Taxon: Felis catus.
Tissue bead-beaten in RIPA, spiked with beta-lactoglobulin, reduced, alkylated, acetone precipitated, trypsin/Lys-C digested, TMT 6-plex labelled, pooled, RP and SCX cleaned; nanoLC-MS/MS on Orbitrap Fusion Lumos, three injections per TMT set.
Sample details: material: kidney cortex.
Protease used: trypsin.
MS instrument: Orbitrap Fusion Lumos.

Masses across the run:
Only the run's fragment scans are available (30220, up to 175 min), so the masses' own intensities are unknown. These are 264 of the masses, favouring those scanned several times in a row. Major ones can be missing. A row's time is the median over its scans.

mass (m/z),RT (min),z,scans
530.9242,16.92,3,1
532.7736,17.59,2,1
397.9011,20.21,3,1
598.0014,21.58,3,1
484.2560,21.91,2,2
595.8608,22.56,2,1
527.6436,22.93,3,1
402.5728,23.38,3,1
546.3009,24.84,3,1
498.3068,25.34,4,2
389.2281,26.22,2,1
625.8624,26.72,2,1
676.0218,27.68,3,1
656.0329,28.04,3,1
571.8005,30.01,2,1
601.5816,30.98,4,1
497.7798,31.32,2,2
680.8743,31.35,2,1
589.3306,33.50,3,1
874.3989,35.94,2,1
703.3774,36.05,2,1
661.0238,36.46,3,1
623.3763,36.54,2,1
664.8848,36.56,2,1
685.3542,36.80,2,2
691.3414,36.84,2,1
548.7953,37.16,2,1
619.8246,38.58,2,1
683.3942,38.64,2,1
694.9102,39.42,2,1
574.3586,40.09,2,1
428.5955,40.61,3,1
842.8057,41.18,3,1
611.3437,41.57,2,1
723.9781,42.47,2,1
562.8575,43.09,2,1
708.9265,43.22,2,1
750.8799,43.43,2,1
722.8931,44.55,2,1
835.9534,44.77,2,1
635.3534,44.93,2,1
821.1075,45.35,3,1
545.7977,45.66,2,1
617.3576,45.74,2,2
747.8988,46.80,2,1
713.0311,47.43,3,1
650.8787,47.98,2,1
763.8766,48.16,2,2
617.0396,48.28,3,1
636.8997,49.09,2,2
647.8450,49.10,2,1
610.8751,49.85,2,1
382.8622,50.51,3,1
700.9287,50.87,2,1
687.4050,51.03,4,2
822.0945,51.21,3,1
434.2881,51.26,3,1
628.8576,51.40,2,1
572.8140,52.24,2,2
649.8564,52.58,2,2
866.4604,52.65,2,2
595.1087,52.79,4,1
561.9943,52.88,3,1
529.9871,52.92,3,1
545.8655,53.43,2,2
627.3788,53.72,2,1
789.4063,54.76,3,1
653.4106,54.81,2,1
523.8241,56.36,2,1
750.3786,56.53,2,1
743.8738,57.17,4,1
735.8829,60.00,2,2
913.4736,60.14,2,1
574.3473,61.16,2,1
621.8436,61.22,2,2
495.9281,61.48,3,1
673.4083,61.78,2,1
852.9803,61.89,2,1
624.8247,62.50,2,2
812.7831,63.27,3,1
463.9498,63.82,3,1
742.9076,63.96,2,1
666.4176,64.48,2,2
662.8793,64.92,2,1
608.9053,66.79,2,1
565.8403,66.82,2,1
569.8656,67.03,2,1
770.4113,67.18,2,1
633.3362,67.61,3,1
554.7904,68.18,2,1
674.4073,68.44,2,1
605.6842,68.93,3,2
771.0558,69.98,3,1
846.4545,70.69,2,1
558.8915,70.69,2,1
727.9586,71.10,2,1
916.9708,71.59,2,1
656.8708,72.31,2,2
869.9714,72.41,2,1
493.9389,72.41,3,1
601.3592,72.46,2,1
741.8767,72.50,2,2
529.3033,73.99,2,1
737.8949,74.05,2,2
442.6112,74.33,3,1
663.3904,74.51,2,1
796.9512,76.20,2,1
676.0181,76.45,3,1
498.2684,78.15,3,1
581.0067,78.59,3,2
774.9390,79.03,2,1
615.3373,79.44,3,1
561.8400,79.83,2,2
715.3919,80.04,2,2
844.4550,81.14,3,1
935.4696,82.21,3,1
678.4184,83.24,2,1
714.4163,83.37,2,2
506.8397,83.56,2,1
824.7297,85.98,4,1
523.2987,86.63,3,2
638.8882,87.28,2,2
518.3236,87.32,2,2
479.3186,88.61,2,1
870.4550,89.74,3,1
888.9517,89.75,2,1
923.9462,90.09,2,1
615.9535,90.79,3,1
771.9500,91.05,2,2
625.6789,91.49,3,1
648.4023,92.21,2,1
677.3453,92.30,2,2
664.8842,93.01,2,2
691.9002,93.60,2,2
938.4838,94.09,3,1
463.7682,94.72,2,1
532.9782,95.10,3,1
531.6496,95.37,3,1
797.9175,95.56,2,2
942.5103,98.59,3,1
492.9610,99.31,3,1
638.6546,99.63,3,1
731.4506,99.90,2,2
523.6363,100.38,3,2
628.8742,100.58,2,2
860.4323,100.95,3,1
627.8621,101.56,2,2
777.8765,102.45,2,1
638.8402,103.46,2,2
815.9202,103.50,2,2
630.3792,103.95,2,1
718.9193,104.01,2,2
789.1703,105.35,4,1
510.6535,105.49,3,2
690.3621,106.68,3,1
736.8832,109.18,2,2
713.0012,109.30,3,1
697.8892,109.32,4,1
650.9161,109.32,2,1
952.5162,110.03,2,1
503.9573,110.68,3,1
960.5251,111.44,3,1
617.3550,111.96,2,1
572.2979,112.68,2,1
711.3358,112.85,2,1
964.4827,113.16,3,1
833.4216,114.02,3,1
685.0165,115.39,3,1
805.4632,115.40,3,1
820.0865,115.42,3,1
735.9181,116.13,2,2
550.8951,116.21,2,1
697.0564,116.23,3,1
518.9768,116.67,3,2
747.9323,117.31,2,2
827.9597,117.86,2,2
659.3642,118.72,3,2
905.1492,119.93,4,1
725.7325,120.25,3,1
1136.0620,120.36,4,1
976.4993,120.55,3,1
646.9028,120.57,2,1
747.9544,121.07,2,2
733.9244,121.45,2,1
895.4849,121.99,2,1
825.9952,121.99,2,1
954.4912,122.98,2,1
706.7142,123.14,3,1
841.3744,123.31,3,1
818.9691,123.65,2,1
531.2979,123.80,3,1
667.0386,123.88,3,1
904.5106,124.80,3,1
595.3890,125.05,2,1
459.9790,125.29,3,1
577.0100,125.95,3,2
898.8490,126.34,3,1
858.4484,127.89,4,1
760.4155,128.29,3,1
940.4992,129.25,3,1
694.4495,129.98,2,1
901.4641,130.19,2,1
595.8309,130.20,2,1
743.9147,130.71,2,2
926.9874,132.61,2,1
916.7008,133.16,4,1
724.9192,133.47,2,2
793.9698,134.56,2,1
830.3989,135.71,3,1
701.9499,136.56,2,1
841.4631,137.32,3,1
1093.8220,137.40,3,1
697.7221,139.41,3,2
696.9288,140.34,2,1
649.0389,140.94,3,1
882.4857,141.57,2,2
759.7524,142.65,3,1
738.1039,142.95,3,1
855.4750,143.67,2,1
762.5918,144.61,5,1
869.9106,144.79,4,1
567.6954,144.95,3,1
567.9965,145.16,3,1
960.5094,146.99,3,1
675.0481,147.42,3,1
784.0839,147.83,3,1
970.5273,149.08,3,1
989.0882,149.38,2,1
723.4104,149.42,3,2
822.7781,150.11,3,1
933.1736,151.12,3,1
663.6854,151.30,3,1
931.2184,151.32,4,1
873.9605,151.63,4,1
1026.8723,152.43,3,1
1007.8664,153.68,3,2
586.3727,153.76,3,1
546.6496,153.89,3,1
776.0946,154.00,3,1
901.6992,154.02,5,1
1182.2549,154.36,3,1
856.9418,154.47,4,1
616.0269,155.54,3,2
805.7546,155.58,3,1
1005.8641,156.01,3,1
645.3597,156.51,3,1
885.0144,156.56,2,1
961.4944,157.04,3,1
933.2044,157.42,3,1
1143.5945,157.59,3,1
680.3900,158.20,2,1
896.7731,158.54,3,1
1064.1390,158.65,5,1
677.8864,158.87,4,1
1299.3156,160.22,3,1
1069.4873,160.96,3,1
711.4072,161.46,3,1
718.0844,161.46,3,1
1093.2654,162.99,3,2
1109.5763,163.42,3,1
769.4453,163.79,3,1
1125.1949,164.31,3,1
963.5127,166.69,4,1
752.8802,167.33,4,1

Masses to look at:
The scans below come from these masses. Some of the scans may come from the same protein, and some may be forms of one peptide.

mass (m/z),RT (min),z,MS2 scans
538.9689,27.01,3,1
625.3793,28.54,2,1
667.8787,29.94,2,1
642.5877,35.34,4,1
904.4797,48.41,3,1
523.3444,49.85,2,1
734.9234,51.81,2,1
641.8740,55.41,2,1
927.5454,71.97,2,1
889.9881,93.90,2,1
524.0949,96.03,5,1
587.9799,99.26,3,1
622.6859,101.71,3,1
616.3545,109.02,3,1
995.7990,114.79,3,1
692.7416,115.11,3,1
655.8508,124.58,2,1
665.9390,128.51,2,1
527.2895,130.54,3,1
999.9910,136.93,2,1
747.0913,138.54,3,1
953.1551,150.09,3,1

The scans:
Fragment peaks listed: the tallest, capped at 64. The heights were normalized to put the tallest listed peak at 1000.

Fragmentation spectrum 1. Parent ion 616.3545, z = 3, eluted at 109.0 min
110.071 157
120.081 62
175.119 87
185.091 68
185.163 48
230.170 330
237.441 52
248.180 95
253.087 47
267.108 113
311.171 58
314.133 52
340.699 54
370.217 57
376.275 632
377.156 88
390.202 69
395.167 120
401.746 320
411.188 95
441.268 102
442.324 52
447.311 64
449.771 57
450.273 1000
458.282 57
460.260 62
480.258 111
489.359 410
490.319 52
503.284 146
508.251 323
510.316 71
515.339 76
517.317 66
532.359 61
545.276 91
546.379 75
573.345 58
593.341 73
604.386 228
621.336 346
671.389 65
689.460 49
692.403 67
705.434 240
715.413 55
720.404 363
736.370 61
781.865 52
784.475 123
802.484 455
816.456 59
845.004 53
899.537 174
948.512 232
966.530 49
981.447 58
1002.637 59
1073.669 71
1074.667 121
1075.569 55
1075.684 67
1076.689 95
Matched peaks: 376.28 is y1 +K(+229.16), 489.36 is y2 +L, 604.39 is y3 +D, 705.43 is y4 +T, 802.48 is y5 +P, 401.75 is y5(2+), 899.54 is y6 +P, 450.27 is y6(2+), 267.11 is b2 +HE, 395.17 is b3 +Q, 508.25 is b4 +I, 621.34 is b5 +L, 311.17 is b5(2+), 720.40 is b6 +V, 948.51 is b8 +LD, 784.48 is y5-18, 441.27 is y6-18(2+), 377.16 is b3-18, 816.46 is b7-17, 480.26 is a4, 593.34 is a5, 692.40 is a6, 314.13 is int. PTD, 411.19 is int. DPPT, 110.07 is H immonium, 230.17 is cleaved tag
Rank 1: HEQILVLDPPTDLK(+229.16) (0.99)

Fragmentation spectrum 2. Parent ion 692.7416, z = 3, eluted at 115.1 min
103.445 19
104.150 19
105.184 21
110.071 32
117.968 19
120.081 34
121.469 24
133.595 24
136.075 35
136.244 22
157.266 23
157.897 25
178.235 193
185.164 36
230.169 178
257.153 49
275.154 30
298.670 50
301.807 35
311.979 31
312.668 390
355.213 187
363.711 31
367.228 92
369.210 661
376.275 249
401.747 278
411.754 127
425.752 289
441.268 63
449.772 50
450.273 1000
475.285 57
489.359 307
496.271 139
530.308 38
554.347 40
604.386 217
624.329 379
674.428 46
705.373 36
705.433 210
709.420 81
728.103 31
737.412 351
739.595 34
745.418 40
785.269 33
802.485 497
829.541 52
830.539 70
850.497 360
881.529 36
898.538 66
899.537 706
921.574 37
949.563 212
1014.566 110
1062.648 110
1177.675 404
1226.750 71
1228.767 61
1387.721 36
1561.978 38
Compared with scan 1, the neutral mass is about 229.16 Da heavier. The peaks in common include that scan's y1, y2, y3, y4, y5, y5(2+), y6 and y6(2+). Moved by the same mass, divided by the ion's charge: that scan's b2 to 496.27, b3 to 624.33, b4 to 737.41, b5 to 850.50, b5(2+) to 425.75.
Matched peaks: 376.28 is y1 +K(+229.16), 489.36 is y2 +L, 604.39 is y3 +D, 705.43 is y4 +T, 802.49 is y5 +P, 401.75 is y5(2+), 899.54 is y6 +P, 450.27 is y6(2+), 1014.57 is y7 +D, 367.23 is b1 +(+229.16)-H, 496.27 is b2 +E, 624.33 is b3 +Q, 312.67 is b3(2+), 737.41 is b4 +I, 369.21 is b4(2+), 850.50 is b5 +L, 425.75 is b5(2+), 949.56 is b6 +V, 475.29 is b6(2+), 1062.65 is b7 +L, 1177.68 is b8 +D, 881.53 is y6-18, 441.27 is y6-18(2+), 709.42 is a4, 921.57 is a6, 110.07 is H immonium, 230.17 is cleaved tag
Rank 1: (+229.16)-HEQILVLDPPTDLK(+229.16) (0.99)

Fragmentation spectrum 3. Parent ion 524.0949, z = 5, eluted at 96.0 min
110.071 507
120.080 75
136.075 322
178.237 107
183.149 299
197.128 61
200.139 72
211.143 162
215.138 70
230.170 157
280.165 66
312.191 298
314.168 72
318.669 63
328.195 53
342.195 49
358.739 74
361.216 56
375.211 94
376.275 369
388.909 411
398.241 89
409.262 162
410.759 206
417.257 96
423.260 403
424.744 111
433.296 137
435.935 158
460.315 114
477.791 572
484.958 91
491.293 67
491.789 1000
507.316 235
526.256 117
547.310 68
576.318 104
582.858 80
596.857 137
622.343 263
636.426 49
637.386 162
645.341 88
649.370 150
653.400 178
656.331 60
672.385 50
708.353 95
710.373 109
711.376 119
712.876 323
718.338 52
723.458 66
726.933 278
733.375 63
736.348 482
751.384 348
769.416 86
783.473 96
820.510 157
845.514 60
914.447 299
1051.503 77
Matched peaks: 376.28 is y1 +K(+229.16), 507.32 is y2 +M, 622.34 is y3 +D, 751.38 is y4 +E, 914.45 is y5 +Y, 1051.50 is y6 +H, 526.26 is y6(2+), 656.33 is y8(2+) +FL, 712.88 is y9(2+) +L, 769.42 is y10(2+) +I, 358.74 is b2(2+) +(+229.16)-K(+229.16)E, 845.51 is b3 +E, 423.26 is b3(2+), 491.79 is b4(2+) +H, 328.20 is b4(3+), 596.86 is b6(2+) +PI, 398.24 is b6(3+), 653.40 is b7(2+) +L, 435.94 is b7(3+), 726.93 is b8(2+) +F, 484.96 is b8(3+), 783.47 is b9(2+) +L, 733.38 is y4-18, 183.15 is int. PI-28, 211.14 is int. PI, 110.07 is H immonium, 120.08 is F immonium, 136.08 is Y immonium, 230.17 is cleaved tag
Rank 1: (+229.16)-K(+229.16)EEHPILFLHYEDMK(+229.16) (0.99)

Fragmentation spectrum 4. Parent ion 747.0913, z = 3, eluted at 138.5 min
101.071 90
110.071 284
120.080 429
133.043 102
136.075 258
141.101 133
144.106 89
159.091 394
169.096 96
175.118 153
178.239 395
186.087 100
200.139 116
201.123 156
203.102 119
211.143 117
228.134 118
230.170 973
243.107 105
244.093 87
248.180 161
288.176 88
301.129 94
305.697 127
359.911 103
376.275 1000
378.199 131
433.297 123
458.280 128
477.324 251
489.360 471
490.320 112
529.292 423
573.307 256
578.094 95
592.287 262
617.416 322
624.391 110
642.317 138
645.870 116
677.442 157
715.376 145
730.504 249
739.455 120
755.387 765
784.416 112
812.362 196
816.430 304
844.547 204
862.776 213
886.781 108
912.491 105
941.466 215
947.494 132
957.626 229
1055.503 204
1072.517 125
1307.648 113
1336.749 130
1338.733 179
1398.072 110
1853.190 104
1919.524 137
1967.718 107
Matched peaks: 376.28 is y1 +K(+229.16), 489.36 is y2 +I, 617.42 is y3 +Q, 730.50 is y4 +L, 844.55 is y5 +N, 957.63 is y6 +I, 529.29 is b3 +(+229.16)-NAN, 755.39 is b5 +PE, 941.47 is b6 +W, 1055.50 is b7 +N, 101.07 is Q immonium, 159.09 is W immonium, 230.17 is cleaved tag
Rank 1: (+229.16)-NANPEWNQVINLQIK(+229.16) (0.99)

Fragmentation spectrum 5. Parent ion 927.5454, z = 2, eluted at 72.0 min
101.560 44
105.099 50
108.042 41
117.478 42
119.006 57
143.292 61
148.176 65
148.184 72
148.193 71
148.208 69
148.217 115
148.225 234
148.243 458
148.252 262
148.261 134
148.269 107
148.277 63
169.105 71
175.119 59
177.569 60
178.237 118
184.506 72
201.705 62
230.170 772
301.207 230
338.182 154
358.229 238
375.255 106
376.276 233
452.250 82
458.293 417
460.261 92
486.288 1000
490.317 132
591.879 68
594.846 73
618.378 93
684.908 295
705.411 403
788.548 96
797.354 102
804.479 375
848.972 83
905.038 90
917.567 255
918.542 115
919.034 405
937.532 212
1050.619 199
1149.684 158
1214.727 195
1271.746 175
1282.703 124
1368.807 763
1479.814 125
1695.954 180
Matched peaks: 376.28 is y1 +K(+229.16), 490.32 is y2 +N, 618.38 is y3 +Q, 705.41 is y4 +S, 804.48 is y5 +V, 917.57 is y6 +I, 1214.73 is y9 +PSL, 1271.75 is y10 +G, 1368.81 is y11 +P, 684.91 is y11(2+), 301.21 is b1 +(+229.16)-A, 358.23 is b2 +G, 486.29 is b3 +Q, 937.53 is b8, 1050.62 is b9 +I, 1149.68 is b10 +V, 458.29 is a3, 918.54 is precursor-18(2+), 919.03 is precursor-17(2+), 452.25 is int. PGPSL, 230.17 is cleaved tag
Rank 1: (+229.16)-AGQPGPSLIVSQNK(+229.16) (0.99)

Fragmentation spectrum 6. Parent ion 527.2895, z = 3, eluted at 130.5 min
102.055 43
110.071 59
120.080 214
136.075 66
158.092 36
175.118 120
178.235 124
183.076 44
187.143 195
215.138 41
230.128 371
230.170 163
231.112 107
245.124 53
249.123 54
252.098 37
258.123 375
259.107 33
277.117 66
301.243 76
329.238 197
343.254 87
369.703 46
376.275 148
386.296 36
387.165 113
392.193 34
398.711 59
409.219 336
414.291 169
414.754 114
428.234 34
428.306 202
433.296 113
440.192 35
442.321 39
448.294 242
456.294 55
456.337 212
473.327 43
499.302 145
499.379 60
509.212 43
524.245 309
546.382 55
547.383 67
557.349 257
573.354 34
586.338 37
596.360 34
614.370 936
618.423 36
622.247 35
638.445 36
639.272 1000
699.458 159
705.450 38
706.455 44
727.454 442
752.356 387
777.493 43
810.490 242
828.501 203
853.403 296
Matched peaks: 175.12 is y1 +R, 409.22 is y3 +FS, 524.25 is y4 +D, 639.27 is y5 +N(+0.98), 752.36 is y6 +I, 853.40 is y7 +T, 329.24 is b1 +(+229.16)-V, 428.31 is b2 +V, 557.35 is b3 +E, 614.37 is b4 +G, 727.45 is b5 +L, 828.50 is b6 +T, 158.09 is y1-17, 245.12 is y2-17, 392.19 is y3-17, 622.25 is y5-17, 596.36 is b4-18, 810.49 is b6-18, 301.24 is a1, 699.46 is a5, 187.14 is int. LT-28, 215.14 is int. LT, 102.06 is E immonium, 120.08 is F immonium, 230.17 is cleaved tag
Rank 1: (+229.16)-VVEGLTIN(+0.98)DFSR (0.99)

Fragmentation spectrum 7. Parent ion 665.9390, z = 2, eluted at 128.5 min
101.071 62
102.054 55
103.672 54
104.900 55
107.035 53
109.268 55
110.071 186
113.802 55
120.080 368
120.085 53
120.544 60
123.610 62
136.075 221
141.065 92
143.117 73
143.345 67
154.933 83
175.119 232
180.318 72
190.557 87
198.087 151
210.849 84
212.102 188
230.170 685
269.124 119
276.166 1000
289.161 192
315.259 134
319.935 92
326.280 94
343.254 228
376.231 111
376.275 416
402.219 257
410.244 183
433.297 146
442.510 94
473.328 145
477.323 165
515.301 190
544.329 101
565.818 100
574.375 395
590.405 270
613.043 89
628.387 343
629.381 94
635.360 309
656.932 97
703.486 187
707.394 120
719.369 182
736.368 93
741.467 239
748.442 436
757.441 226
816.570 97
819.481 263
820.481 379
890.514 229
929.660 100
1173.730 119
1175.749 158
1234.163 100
Matched peaks: 376.28 is y1 +K(+229.16), 477.32 is y2 +T, 590.41 is y3 +L, 703.49 is y4 +I, 816.57 is y5 +L, 929.66 is y6 +L, 402.22 is b2 +(+229.16)-GD, 515.30 is b3 +L, 628.39 is b4 +L, 741.47 is b5 +I, 656.93 is precursor-18(2+), 230.17 is cleaved tag
Rank 1: (+229.16)-GDLLILTK(+229.16) (0.99)

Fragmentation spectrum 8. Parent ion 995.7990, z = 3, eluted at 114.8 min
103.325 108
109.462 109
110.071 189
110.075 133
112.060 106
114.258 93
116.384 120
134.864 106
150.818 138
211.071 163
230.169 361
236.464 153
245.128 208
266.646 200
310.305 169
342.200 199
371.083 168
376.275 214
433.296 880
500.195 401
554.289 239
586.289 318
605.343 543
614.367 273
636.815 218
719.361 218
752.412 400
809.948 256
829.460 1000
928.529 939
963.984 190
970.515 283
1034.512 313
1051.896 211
Matched peaks: no assignments
Rank 1: no reliable match

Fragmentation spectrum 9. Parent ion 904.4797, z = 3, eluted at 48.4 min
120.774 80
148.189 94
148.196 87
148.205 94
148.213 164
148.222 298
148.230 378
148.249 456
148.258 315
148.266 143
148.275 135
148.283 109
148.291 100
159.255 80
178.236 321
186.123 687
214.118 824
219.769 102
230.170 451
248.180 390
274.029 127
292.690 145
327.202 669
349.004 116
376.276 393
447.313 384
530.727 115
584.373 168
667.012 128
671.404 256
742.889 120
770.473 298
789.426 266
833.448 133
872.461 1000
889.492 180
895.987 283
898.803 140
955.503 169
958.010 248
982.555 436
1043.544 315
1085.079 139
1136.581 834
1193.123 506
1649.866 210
Matched peaks: 376.28 is y1 +K(+229.16), 447.31 is y2 +A, 584.37 is y3 +H, 292.69 is y3(2+), 671.40 is y4 +S, 770.47 is y5 +V, 982.56 is y7 +PD, 327.20 is y4-18(2+), 898.80 is precursor-17(3+), 230.17 is cleaved tag
Rank 1: (+229.16)-NVIIWGNHSSTQYPDVSHAK(+229.16) (0.90)

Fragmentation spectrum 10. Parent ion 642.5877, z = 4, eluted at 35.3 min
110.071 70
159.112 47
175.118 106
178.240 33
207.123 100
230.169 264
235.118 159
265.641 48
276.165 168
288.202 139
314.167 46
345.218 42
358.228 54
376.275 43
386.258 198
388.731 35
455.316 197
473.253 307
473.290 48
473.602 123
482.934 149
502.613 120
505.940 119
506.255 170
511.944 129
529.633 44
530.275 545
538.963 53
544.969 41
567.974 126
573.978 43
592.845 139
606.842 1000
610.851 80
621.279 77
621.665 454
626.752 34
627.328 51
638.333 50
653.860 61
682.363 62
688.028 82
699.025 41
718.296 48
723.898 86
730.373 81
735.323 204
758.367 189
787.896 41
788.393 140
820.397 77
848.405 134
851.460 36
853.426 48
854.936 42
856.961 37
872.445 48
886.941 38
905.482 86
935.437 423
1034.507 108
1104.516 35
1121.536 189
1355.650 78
Matched peaks: 175.12 is y1 +R, 276.17 is y2 +T, 506.26 is y4 +TE, 621.28 is y5 +D, 735.32 is y6 +N, 848.41 is y7 +L, 935.44 is y8 +S, 1034.51 is y9 +V, 1121.54 is y10 +S, 1355.65 is y12 +PH, 856.96 is y13(2+) +K(+229.16), 905.48 is y14(2+) +P, 699.03 is y17(3+) +GPM, 358.23 is b1 +(+229.16)-Q, 473.25 is b2 +D, 530.28 is b3 +G, 627.33 is b4 +P, 758.37 is b5 +M, 606.84 is b7(2+) +PK(+229.16), 723.90 is b9(2+) +PH, 482.93 is b9(3+), 511.94 is b10(3+) +S, 544.97 is b11(3+) +V, 573.98 is b12(3+) +S, 688.03 is b15(3+) +LND, 718.30 is y6-17, 1104.52 is y10-17, 851.46 is b12-18(2+), 730.37 is a5, 638.33 is precursor-17(4+), 207.12 is int. PH-28, 235.12 is int. PH, 455.32 is int. PK(+229.16), 110.07 is H immonium, 230.17 is cleaved tag
Rank 1: (+229.16)-QDGPMPK(+229.16)PHSVSLNDTETR (0.99)

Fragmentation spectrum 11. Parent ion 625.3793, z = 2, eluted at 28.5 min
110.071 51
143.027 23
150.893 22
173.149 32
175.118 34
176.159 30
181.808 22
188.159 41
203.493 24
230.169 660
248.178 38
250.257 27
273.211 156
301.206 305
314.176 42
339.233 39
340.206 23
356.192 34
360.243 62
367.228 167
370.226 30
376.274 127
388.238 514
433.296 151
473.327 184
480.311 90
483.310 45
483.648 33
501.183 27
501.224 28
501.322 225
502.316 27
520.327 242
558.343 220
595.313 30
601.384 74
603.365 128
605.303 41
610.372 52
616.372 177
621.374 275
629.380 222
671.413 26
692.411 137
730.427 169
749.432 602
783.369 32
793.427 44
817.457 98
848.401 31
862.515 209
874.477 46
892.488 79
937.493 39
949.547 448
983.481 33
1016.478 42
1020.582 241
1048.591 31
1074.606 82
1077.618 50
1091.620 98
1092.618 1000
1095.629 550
Matched peaks: 376.27 is y1 +K(+229.16), 433.30 is y2 +G, 520.33 is y3 +S, 621.37 is y4 +T, 692.41 is y5 +A, 749.43 is y6 +G, 862.52 is y7 +I, 949.55 is y8 +S, 301.21 is b1 +(+229.16)-A, 388.24 is b2 +S, 501.32 is b3 +I, 558.34 is b4 +G, 629.38 is b5 +A, 730.43 is b6 +T, 817.46 is b7 +S, 874.48 is b8 +G, 502.32 is y3-18, 603.37 is y4-18, 370.23 is b2-18, 483.31 is b3-18, 273.21 is a1, 360.24 is a2, 473.33 is a3, 601.38 is a5, 616.37 is precursor-18(2+), 230.17 is cleaved tag
Rank 1: (+229.16)-ASIGATSGK(+229.16) (0.99)

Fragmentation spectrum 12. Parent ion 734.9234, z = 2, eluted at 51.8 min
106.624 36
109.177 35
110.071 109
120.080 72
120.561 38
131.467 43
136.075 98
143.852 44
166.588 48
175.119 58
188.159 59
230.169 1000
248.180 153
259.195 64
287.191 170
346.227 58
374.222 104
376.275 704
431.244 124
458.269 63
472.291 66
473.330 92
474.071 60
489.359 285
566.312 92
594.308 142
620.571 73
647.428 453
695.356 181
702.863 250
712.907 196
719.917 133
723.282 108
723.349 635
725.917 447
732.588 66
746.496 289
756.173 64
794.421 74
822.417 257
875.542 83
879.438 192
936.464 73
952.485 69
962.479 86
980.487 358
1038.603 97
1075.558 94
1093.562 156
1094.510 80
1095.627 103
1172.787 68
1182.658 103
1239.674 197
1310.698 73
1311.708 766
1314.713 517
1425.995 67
Matched peaks: 376.28 is y1 +K(+229.16), 489.36 is y2 +I, 647.43 is y4 +GT, 746.50 is y5 +V, 875.54 is y6 +E, 1038.60 is y7 +Y, 1095.63 is y8 +G, 1182.66 is y9 +S, 287.19 is b1 +(+229.16)-G, 374.22 is b2 +S, 431.24 is b3 +G, 594.31 is b4 +Y, 723.35 is b5 +E, 822.42 is b6 +V, 879.44 is b7 +G, 980.49 is b8 +T, 1093.56 is b9 +I, 962.48 is b8-18, 1075.56 is b9-18, 259.20 is a1, 346.23 is a2, 566.31 is a4, 695.36 is a5, 794.42 is a6, 725.92 is precursor-18(2+), 136.08 is Y immonium, 230.17 is cleaved tag
Rank 1: (+229.16)-GSGYEVGTIK(+229.16) (0.99)

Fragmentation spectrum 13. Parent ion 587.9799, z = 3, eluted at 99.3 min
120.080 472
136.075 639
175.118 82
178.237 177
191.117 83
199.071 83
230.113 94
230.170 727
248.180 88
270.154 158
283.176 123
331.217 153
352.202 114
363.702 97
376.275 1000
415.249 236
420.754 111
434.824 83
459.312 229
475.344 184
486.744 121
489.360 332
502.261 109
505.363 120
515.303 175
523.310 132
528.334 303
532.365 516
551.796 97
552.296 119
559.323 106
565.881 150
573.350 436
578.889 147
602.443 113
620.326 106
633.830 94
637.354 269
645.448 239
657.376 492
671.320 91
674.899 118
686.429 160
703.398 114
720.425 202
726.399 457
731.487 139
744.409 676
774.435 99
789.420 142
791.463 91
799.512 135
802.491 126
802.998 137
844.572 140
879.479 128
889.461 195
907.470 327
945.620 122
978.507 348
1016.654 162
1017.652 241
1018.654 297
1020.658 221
Matched peaks: 376.28 is y1 +K(+229.16), 523.31 is y2 +M(+15.99), 637.35 is y3 +N, 415.25 is b2 +(+229.16)-NA, 528.33 is b3 +L, 657.38 is b4 +E, 744.41 is b5 +S, 907.47 is b6 +Y, 978.51 is b7 +A, 459.31 is y2-64, 620.33 is y3-17, 720.43 is y4-64, 791.46 is y5-64, 726.40 is b5-18, 889.46 is b6-18, 879.48 is a6, 120.08 is F immonium, 136.08 is Y immonium, 230.17 is cleaved tag
Rank 1: (+229.16)-NALESYAFNM(+15.99)K(+229.16) (0.99)

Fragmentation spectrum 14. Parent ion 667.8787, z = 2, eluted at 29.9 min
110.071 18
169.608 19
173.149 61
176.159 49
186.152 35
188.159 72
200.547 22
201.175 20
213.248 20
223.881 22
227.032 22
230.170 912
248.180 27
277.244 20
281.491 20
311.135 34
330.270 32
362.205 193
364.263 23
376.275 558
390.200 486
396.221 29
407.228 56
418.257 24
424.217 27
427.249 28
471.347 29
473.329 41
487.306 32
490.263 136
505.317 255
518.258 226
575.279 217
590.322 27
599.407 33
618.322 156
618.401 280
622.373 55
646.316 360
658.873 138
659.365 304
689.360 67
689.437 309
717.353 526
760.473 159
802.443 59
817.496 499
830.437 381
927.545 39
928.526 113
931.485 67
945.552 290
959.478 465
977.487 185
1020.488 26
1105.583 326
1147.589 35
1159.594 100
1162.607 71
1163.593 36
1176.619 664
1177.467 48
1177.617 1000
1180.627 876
Matched peaks: 376.28 is y1 +K(+229.16), 505.32 is y2 +E, 618.40 is y3 +L, 689.44 is y4 +A, 760.47 is y5 +A, 817.50 is y6 +G, 945.55 is y7 +Q, 390.20 is b1 +(+229.16)-C(+57.02), 518.26 is b2 +Q, 575.28 is b3 +G, 646.32 is b4 +A, 717.35 is b5 +A, 830.44 is b6 +L, 959.48 is b7 +E, 487.31 is y2-18, 927.55 is y7-18, 928.53 is y7-17, 362.21 is a1, 490.26 is a2, 618.32 is a4, 689.36 is a5, 802.44 is a6, 931.49 is a7, 658.87 is precursor-18(2+), 659.37 is precursor-17(2+), 230.17 is cleaved tag
Rank 1: (+229.16)-C(+57.02)QGAALEK(+229.16) (0.99)

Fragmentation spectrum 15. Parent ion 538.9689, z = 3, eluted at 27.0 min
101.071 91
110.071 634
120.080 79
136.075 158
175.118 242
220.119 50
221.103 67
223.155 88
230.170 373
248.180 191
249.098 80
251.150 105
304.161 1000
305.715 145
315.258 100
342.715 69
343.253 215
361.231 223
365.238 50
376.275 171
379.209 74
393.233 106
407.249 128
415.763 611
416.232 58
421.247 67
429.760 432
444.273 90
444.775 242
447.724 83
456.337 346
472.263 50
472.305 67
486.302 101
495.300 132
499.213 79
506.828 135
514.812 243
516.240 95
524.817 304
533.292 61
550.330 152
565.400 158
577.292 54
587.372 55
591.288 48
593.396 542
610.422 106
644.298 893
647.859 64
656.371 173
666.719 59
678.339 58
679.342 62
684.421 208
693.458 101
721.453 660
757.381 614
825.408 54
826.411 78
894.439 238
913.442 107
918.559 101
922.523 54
Matched peaks: 175.12 is y1 +R, 304.16 is y2 +E, 516.24 is y4 +PD, 644.30 is y6 +GA, 757.38 is y7 +L, 894.44 is y8 +H, 447.72 is y8(2+), 343.25 is b1 +(+229.16)-I, 456.34 is b2 +L, 593.40 is b3 +H, 721.45 is b4 +Q, 361.23 is b4(2+), 429.76 is b5(2+) +H, 486.30 is b6(2+) +L, 514.81 is b7(2+) +G, 550.33 is b8(2+) +A, 656.37 is b10(2+) +PD, 499.21 is y4-17, 421.25 is b5-17(2+), 647.86 is b10-17(2+), 315.26 is a1, 565.40 is a3, 693.46 is a4, 533.29 is precursor-17(3+), 223.16 is int. LH-28, 251.15 is int. LH, 379.21 is int. LHQ, 101.07 is Q immonium, 110.07 is H immonium, 230.17 is cleaved tag
Rank 1: (+229.16)-ILHQHLGAPDER (0.99)

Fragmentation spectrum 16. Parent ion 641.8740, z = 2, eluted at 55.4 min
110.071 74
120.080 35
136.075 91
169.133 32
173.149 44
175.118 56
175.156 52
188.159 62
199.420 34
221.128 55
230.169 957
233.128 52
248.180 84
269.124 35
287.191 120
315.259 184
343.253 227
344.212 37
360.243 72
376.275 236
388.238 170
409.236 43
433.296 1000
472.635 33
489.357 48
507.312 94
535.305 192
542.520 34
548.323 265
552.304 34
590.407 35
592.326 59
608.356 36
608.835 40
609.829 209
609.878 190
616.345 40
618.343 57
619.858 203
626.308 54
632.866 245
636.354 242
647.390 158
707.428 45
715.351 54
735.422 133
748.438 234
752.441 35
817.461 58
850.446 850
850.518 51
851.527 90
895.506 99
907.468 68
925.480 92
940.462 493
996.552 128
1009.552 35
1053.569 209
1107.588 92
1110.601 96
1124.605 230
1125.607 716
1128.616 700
Matched peaks: 376.28 is y1 +K(+229.16), 433.30 is y2 +G, 548.32 is y3 +D, 647.39 is y4 +V, 748.44 is y5 +T, 895.51 is y6 +F, 996.55 is y7 +T, 287.19 is b1 +(+229.16)-G, 388.24 is b2 +T, 535.31 is b3 +F, 636.35 is b4 +T, 735.42 is b5 +V, 850.45 is b6 +D, 907.47 is b7 +G, 618.34 is b4-18, 360.24 is a2, 507.31 is a3, 608.36 is a4, 707.43 is a5, 632.87 is precursor-18(2+), 120.08 is F immonium, 230.17 is cleaved tag
Rank 1: (+229.16)-GTFTVDGK(+229.16) (0.99)

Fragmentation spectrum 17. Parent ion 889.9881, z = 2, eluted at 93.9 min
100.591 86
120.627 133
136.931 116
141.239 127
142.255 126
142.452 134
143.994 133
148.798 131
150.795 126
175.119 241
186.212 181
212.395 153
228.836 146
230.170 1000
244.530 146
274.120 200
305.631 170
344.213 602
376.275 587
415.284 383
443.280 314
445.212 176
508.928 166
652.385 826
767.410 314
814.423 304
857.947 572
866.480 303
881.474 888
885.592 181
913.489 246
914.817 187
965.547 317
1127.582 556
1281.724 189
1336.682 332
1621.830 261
Matched peaks: 376.28 is y1 +K(+229.16), 652.39 is y3 +FE, 767.41 is y4 +D, 866.48 is y5 +V, 965.55 is y6 +V, 1336.68 is y9 +NQE, 344.21 is b1 +(+229.16)-N, 443.28 is b2 +V, 814.42 is b5 +NQE, 913.49 is b6 +V, 1127.58 is b8 +VD, 415.28 is a2, 881.47 is precursor-17(2+), 230.17 is cleaved tag
Rank 1: (+229.16)-NVNQEVVDFEK(+229.16) (0.99)

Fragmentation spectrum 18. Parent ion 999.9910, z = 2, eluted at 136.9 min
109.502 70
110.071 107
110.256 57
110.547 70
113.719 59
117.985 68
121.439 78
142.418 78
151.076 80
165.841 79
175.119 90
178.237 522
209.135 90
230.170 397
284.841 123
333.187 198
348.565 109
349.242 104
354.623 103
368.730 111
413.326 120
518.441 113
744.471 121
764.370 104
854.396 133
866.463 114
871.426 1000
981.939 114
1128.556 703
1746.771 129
Matched peaks: 175.12 is y1 +R, 333.19 is y3 +AS, 871.43 is y8, 866.46 is b6, 1128.56 is b8 +FD, 854.40 is y8-17, 230.17 is cleaved tag
Rank 1: (+229.16)-VGGEFFFDPQPTDASR (0.90)

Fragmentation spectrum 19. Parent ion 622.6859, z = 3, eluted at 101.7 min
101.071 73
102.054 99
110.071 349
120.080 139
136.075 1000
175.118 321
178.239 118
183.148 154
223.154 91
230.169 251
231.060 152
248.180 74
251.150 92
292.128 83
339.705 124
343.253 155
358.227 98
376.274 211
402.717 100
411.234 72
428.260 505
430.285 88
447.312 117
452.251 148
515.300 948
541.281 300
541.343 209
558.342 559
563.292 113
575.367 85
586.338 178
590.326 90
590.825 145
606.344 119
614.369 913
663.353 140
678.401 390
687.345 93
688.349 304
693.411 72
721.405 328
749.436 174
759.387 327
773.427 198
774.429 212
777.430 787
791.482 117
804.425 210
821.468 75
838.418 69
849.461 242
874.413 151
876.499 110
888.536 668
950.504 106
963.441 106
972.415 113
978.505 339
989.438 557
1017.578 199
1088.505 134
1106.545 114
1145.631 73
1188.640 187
Matched peaks: 175.12 is y1 +R, 428.26 is y4 +PGV, 541.34 is y5 +L, 678.40 is y6 +H, 339.71 is y6(2+), 791.48 is y7 +I, 888.54 is y8 +P, 1017.58 is y9 +E, 1145.63 is y10 +Q, 343.25 is b1 +(+229.16)-L, 430.29 is b2 +S, 558.34 is b3 +Q, 721.41 is b4 +Y, 849.46 is b5 +Q, 978.51 is b6 +E, 1188.64 is b8 +PI, 663.35 is b9(2+) +H, 411.23 is y4-17, 693.41 is a4, 821.47 is a5, 950.50 is a6, 223.15 is int. IH-28, 251.15 is int. IH, 292.13 is int. QY, 101.07 is Q immonium, 102.05 is E immonium, 110.07 is H immonium, 136.08 is Y immonium, 230.17 is cleaved tag
Rank 1: (+229.16)-LSQYQEPIHLPGVR (0.99)

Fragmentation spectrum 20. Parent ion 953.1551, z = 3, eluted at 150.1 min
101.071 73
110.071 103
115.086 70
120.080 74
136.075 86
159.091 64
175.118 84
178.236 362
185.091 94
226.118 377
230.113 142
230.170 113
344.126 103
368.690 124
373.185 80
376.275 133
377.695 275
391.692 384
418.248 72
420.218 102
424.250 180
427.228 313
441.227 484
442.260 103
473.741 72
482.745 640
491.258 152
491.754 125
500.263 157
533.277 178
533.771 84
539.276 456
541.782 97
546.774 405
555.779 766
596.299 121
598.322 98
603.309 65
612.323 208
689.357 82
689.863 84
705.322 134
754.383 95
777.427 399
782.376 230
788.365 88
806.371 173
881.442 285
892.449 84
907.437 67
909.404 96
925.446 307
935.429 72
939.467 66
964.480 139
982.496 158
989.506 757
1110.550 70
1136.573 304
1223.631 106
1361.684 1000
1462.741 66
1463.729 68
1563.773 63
Matched peaks: 175.12 is y1 +R, 420.22 is y4 +SAS, 777.43 is y7 +MIL, 892.45 is y8 +D, 989.51 is y9 +P, 1136.57 is y10 +F, 1361.68 is y12 +PQ, 1462.74 is y13 +T, 1563.77 is y14 +T, 424.25 is b2 +(+229.16)-GH, 539.28 is b3 +N(+0.98), 596.30 is b4 +G, 782.38 is b5 +W, 391.69 is b5(2+), 881.44 is b6 +V, 441.23 is b6(2+), 982.50 is b7 +T, 491.75 is b7(2+), 1110.55 is b8 +Q, 555.78 is b8(2+), 1223.63 is b9 +I, 612.32 is b9(2+), 964.48 is b7-18, 482.75 is b7-18(2+), 546.77 is b8-18(2+), 603.31 is b9-18(2+), 689.36 is b11-18(2+), 754.38 is a5, 226.12 is int. PQ, 230.11 is int. TQ, 344.13 is int. PDM, 373.19 is int. PQF, 101.07 is Q immonium, 110.07 is H immonium, 120.08 is F immonium, 159.09 is W immonium, 230.17 is cleaved tag, 689.86 is b11-18(2+) M+1
Rank 1: (+229.16)-GHN(+0.98)GWVTQIATTPQFPDMILSASR (0.99)

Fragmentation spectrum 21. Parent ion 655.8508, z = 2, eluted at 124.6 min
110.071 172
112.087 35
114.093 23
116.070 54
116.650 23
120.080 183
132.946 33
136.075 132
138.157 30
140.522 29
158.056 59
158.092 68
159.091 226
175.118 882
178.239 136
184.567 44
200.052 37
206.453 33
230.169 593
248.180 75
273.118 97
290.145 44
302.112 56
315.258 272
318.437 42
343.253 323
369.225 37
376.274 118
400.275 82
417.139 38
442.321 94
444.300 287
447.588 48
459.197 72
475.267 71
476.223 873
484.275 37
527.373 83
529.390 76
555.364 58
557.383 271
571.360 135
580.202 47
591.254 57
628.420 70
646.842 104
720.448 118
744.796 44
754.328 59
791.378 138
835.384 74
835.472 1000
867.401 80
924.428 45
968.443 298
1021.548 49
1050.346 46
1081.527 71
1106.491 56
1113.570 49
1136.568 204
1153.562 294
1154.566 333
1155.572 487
Matched peaks: 175.12 is y1 +R, 290.15 is y2 +D, 476.22 is y3 +W, 591.25 is y4 +D, 867.40 is y6 +IY, 968.44 is y7 +T, 343.25 is b1 +(+229.16)-L, 444.30 is b2 +T, 557.38 is b3 +I, 720.45 is b4 +Y, 835.47 is b5 +D, 1021.55 is b6 +W, 1136.57 is b7 +D, 158.09 is y1-17, 273.12 is y2-17, 459.20 is y3-17, 315.26 is a1, 529.39 is a3, 646.84 is precursor-18(2+), 302.11 is int. DW, 417.14 is int. DWD, 580.20 is int. YDWD, 112.09 is R-17 immonium, 136.08 is Y immonium, 159.09 is W immonium, 230.17 is cleaved tag
Rank 1: (+229.16)-LTIYDWDR (0.99)

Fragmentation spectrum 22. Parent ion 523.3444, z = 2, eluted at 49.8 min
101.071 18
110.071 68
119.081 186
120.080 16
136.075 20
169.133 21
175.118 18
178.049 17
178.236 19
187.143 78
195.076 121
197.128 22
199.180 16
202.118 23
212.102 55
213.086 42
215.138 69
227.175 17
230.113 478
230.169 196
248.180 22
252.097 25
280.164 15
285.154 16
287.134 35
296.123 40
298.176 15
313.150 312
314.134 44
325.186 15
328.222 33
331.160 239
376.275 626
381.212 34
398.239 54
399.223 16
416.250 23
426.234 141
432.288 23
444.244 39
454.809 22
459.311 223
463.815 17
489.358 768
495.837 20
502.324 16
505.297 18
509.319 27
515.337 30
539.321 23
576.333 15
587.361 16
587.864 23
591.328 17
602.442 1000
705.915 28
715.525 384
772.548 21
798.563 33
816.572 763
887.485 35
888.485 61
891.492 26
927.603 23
Matched peaks: 376.28 is y1 +K(+229.16), 489.36 is y2 +L, 602.44 is y3 +L, 715.53 is y4 +I, 816.57 is y5 +T, 230.11 is b2 +TQ, 331.16 is b3 +T, 444.24 is b4 +I, 798.56 is y5-18, 927.60 is y6-17, 463.82 is y6-18(2+), 212.10 is b2-18, 213.09 is b2-17, 313.15 is b3-18, 314.13 is b3-17, 426.23 is b4-18, 539.32 is b5-18, 202.12 is a2, 416.25 is a4, 187.14 is int. TI-28, 197.13 is int. TI-18, 199.18 is int. IL-28, 215.14 is int. TI, 227.18 is int. IL, 328.22 is int. TIL, 101.07 is Q immonium, 230.17 is cleaved tag
Rank 1: TQTILLK(+229.16) (0.99)

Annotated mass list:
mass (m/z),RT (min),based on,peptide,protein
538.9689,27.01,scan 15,(+229.16)-ILHQHLGAPDER,MYOF
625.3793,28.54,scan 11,(+229.16)-ASIGATSGK(+229.16),CLYBL
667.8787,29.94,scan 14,(+229.16)-C(+57.02)QGAALEK(+229.16),MDH1
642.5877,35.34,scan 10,(+229.16)-QDGPMPK(+229.16)PHSVSLNDTETR,VAPA
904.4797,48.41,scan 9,(+229.16)-NVIIWGNHSSTQYPDVSHAK(+229.16),MDH1
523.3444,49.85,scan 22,TQTILLK(+229.16),MYOF
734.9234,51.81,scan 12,(+229.16)-GSGYEVGTIK(+229.16),OXNAD1
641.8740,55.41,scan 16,(+229.16)-GTFTVDGK(+229.16),GALM
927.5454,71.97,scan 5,(+229.16)-AGQPGPSLIVSQNK(+229.16),SLC16A4
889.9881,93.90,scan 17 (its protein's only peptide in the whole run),(+229.16)-NVNQEVVDFEK(+229.16),HTATIP2 (rests on one peptide)
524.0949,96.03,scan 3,(+229.16)-K(+229.16)EEHPILFLHYEDMK(+229.16),SULT1B1
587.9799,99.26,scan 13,(+229.16)-NALESYAFNM(+15.99)K(+229.16),Heat shock protein family A (Hsp70) member 1B (A0ABI7Y0D6)
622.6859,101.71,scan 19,(+229.16)-LSQYQEPIHLPGVR,PCCA
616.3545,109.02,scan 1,HEQILVLDPPTDLK(+229.16),VAPA
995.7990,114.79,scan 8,unassigned,-
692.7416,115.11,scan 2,(+229.16)-HEQILVLDPPTDLK(+229.16),VAPA
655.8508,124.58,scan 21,(+229.16)-LTIYDWDR,MYOF
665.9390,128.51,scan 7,(+229.16)-GDLLILTK(+229.16),MYO7B
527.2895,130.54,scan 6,(+229.16)-VVEGLTIN(+0.98)DFSR,MDH1
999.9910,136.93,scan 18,(+229.16)-VGGEFFFDPQPTDASR,OXNAD1
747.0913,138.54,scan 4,(+229.16)-NANPEWNQVINLQIK(+229.16),MYOF
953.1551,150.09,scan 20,(+229.16)-GHN(+0.98)GWVTQIATTPQFPDMILSASR,RACK1

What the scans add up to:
- Scans 1, 2 and 10: 2 peptides of Vesicle-associated membrane protein-associated protein A (VAPA, A0ABI7WAU4). These scans cover residues 11-24 and 155-173 of its 249 residues.
- Scans 4, 15, 21 and 22: 4 peptides of C2 domain-containing protein (MYOF, A0ABI7XJ63). These scans cover residues 416-430, 440-447, 813-819 and 1734-1745 of its 2080 residues.
- Scans 6, 9 and 14: 3 peptides of Malate dehydrogenase, cytoplasmic (MDH1, Q7YRU4). These scans cover residues 111-118, 180-199 and 299-310 of its 334 residues.
- Scans 12 and 18: 2 peptides of Oxidoreductase NAD-binding domain-containing protein 1 (OXNAD1, A0ABI8A210). These scans cover residues 189-204 and 236-245 of its 346 residues.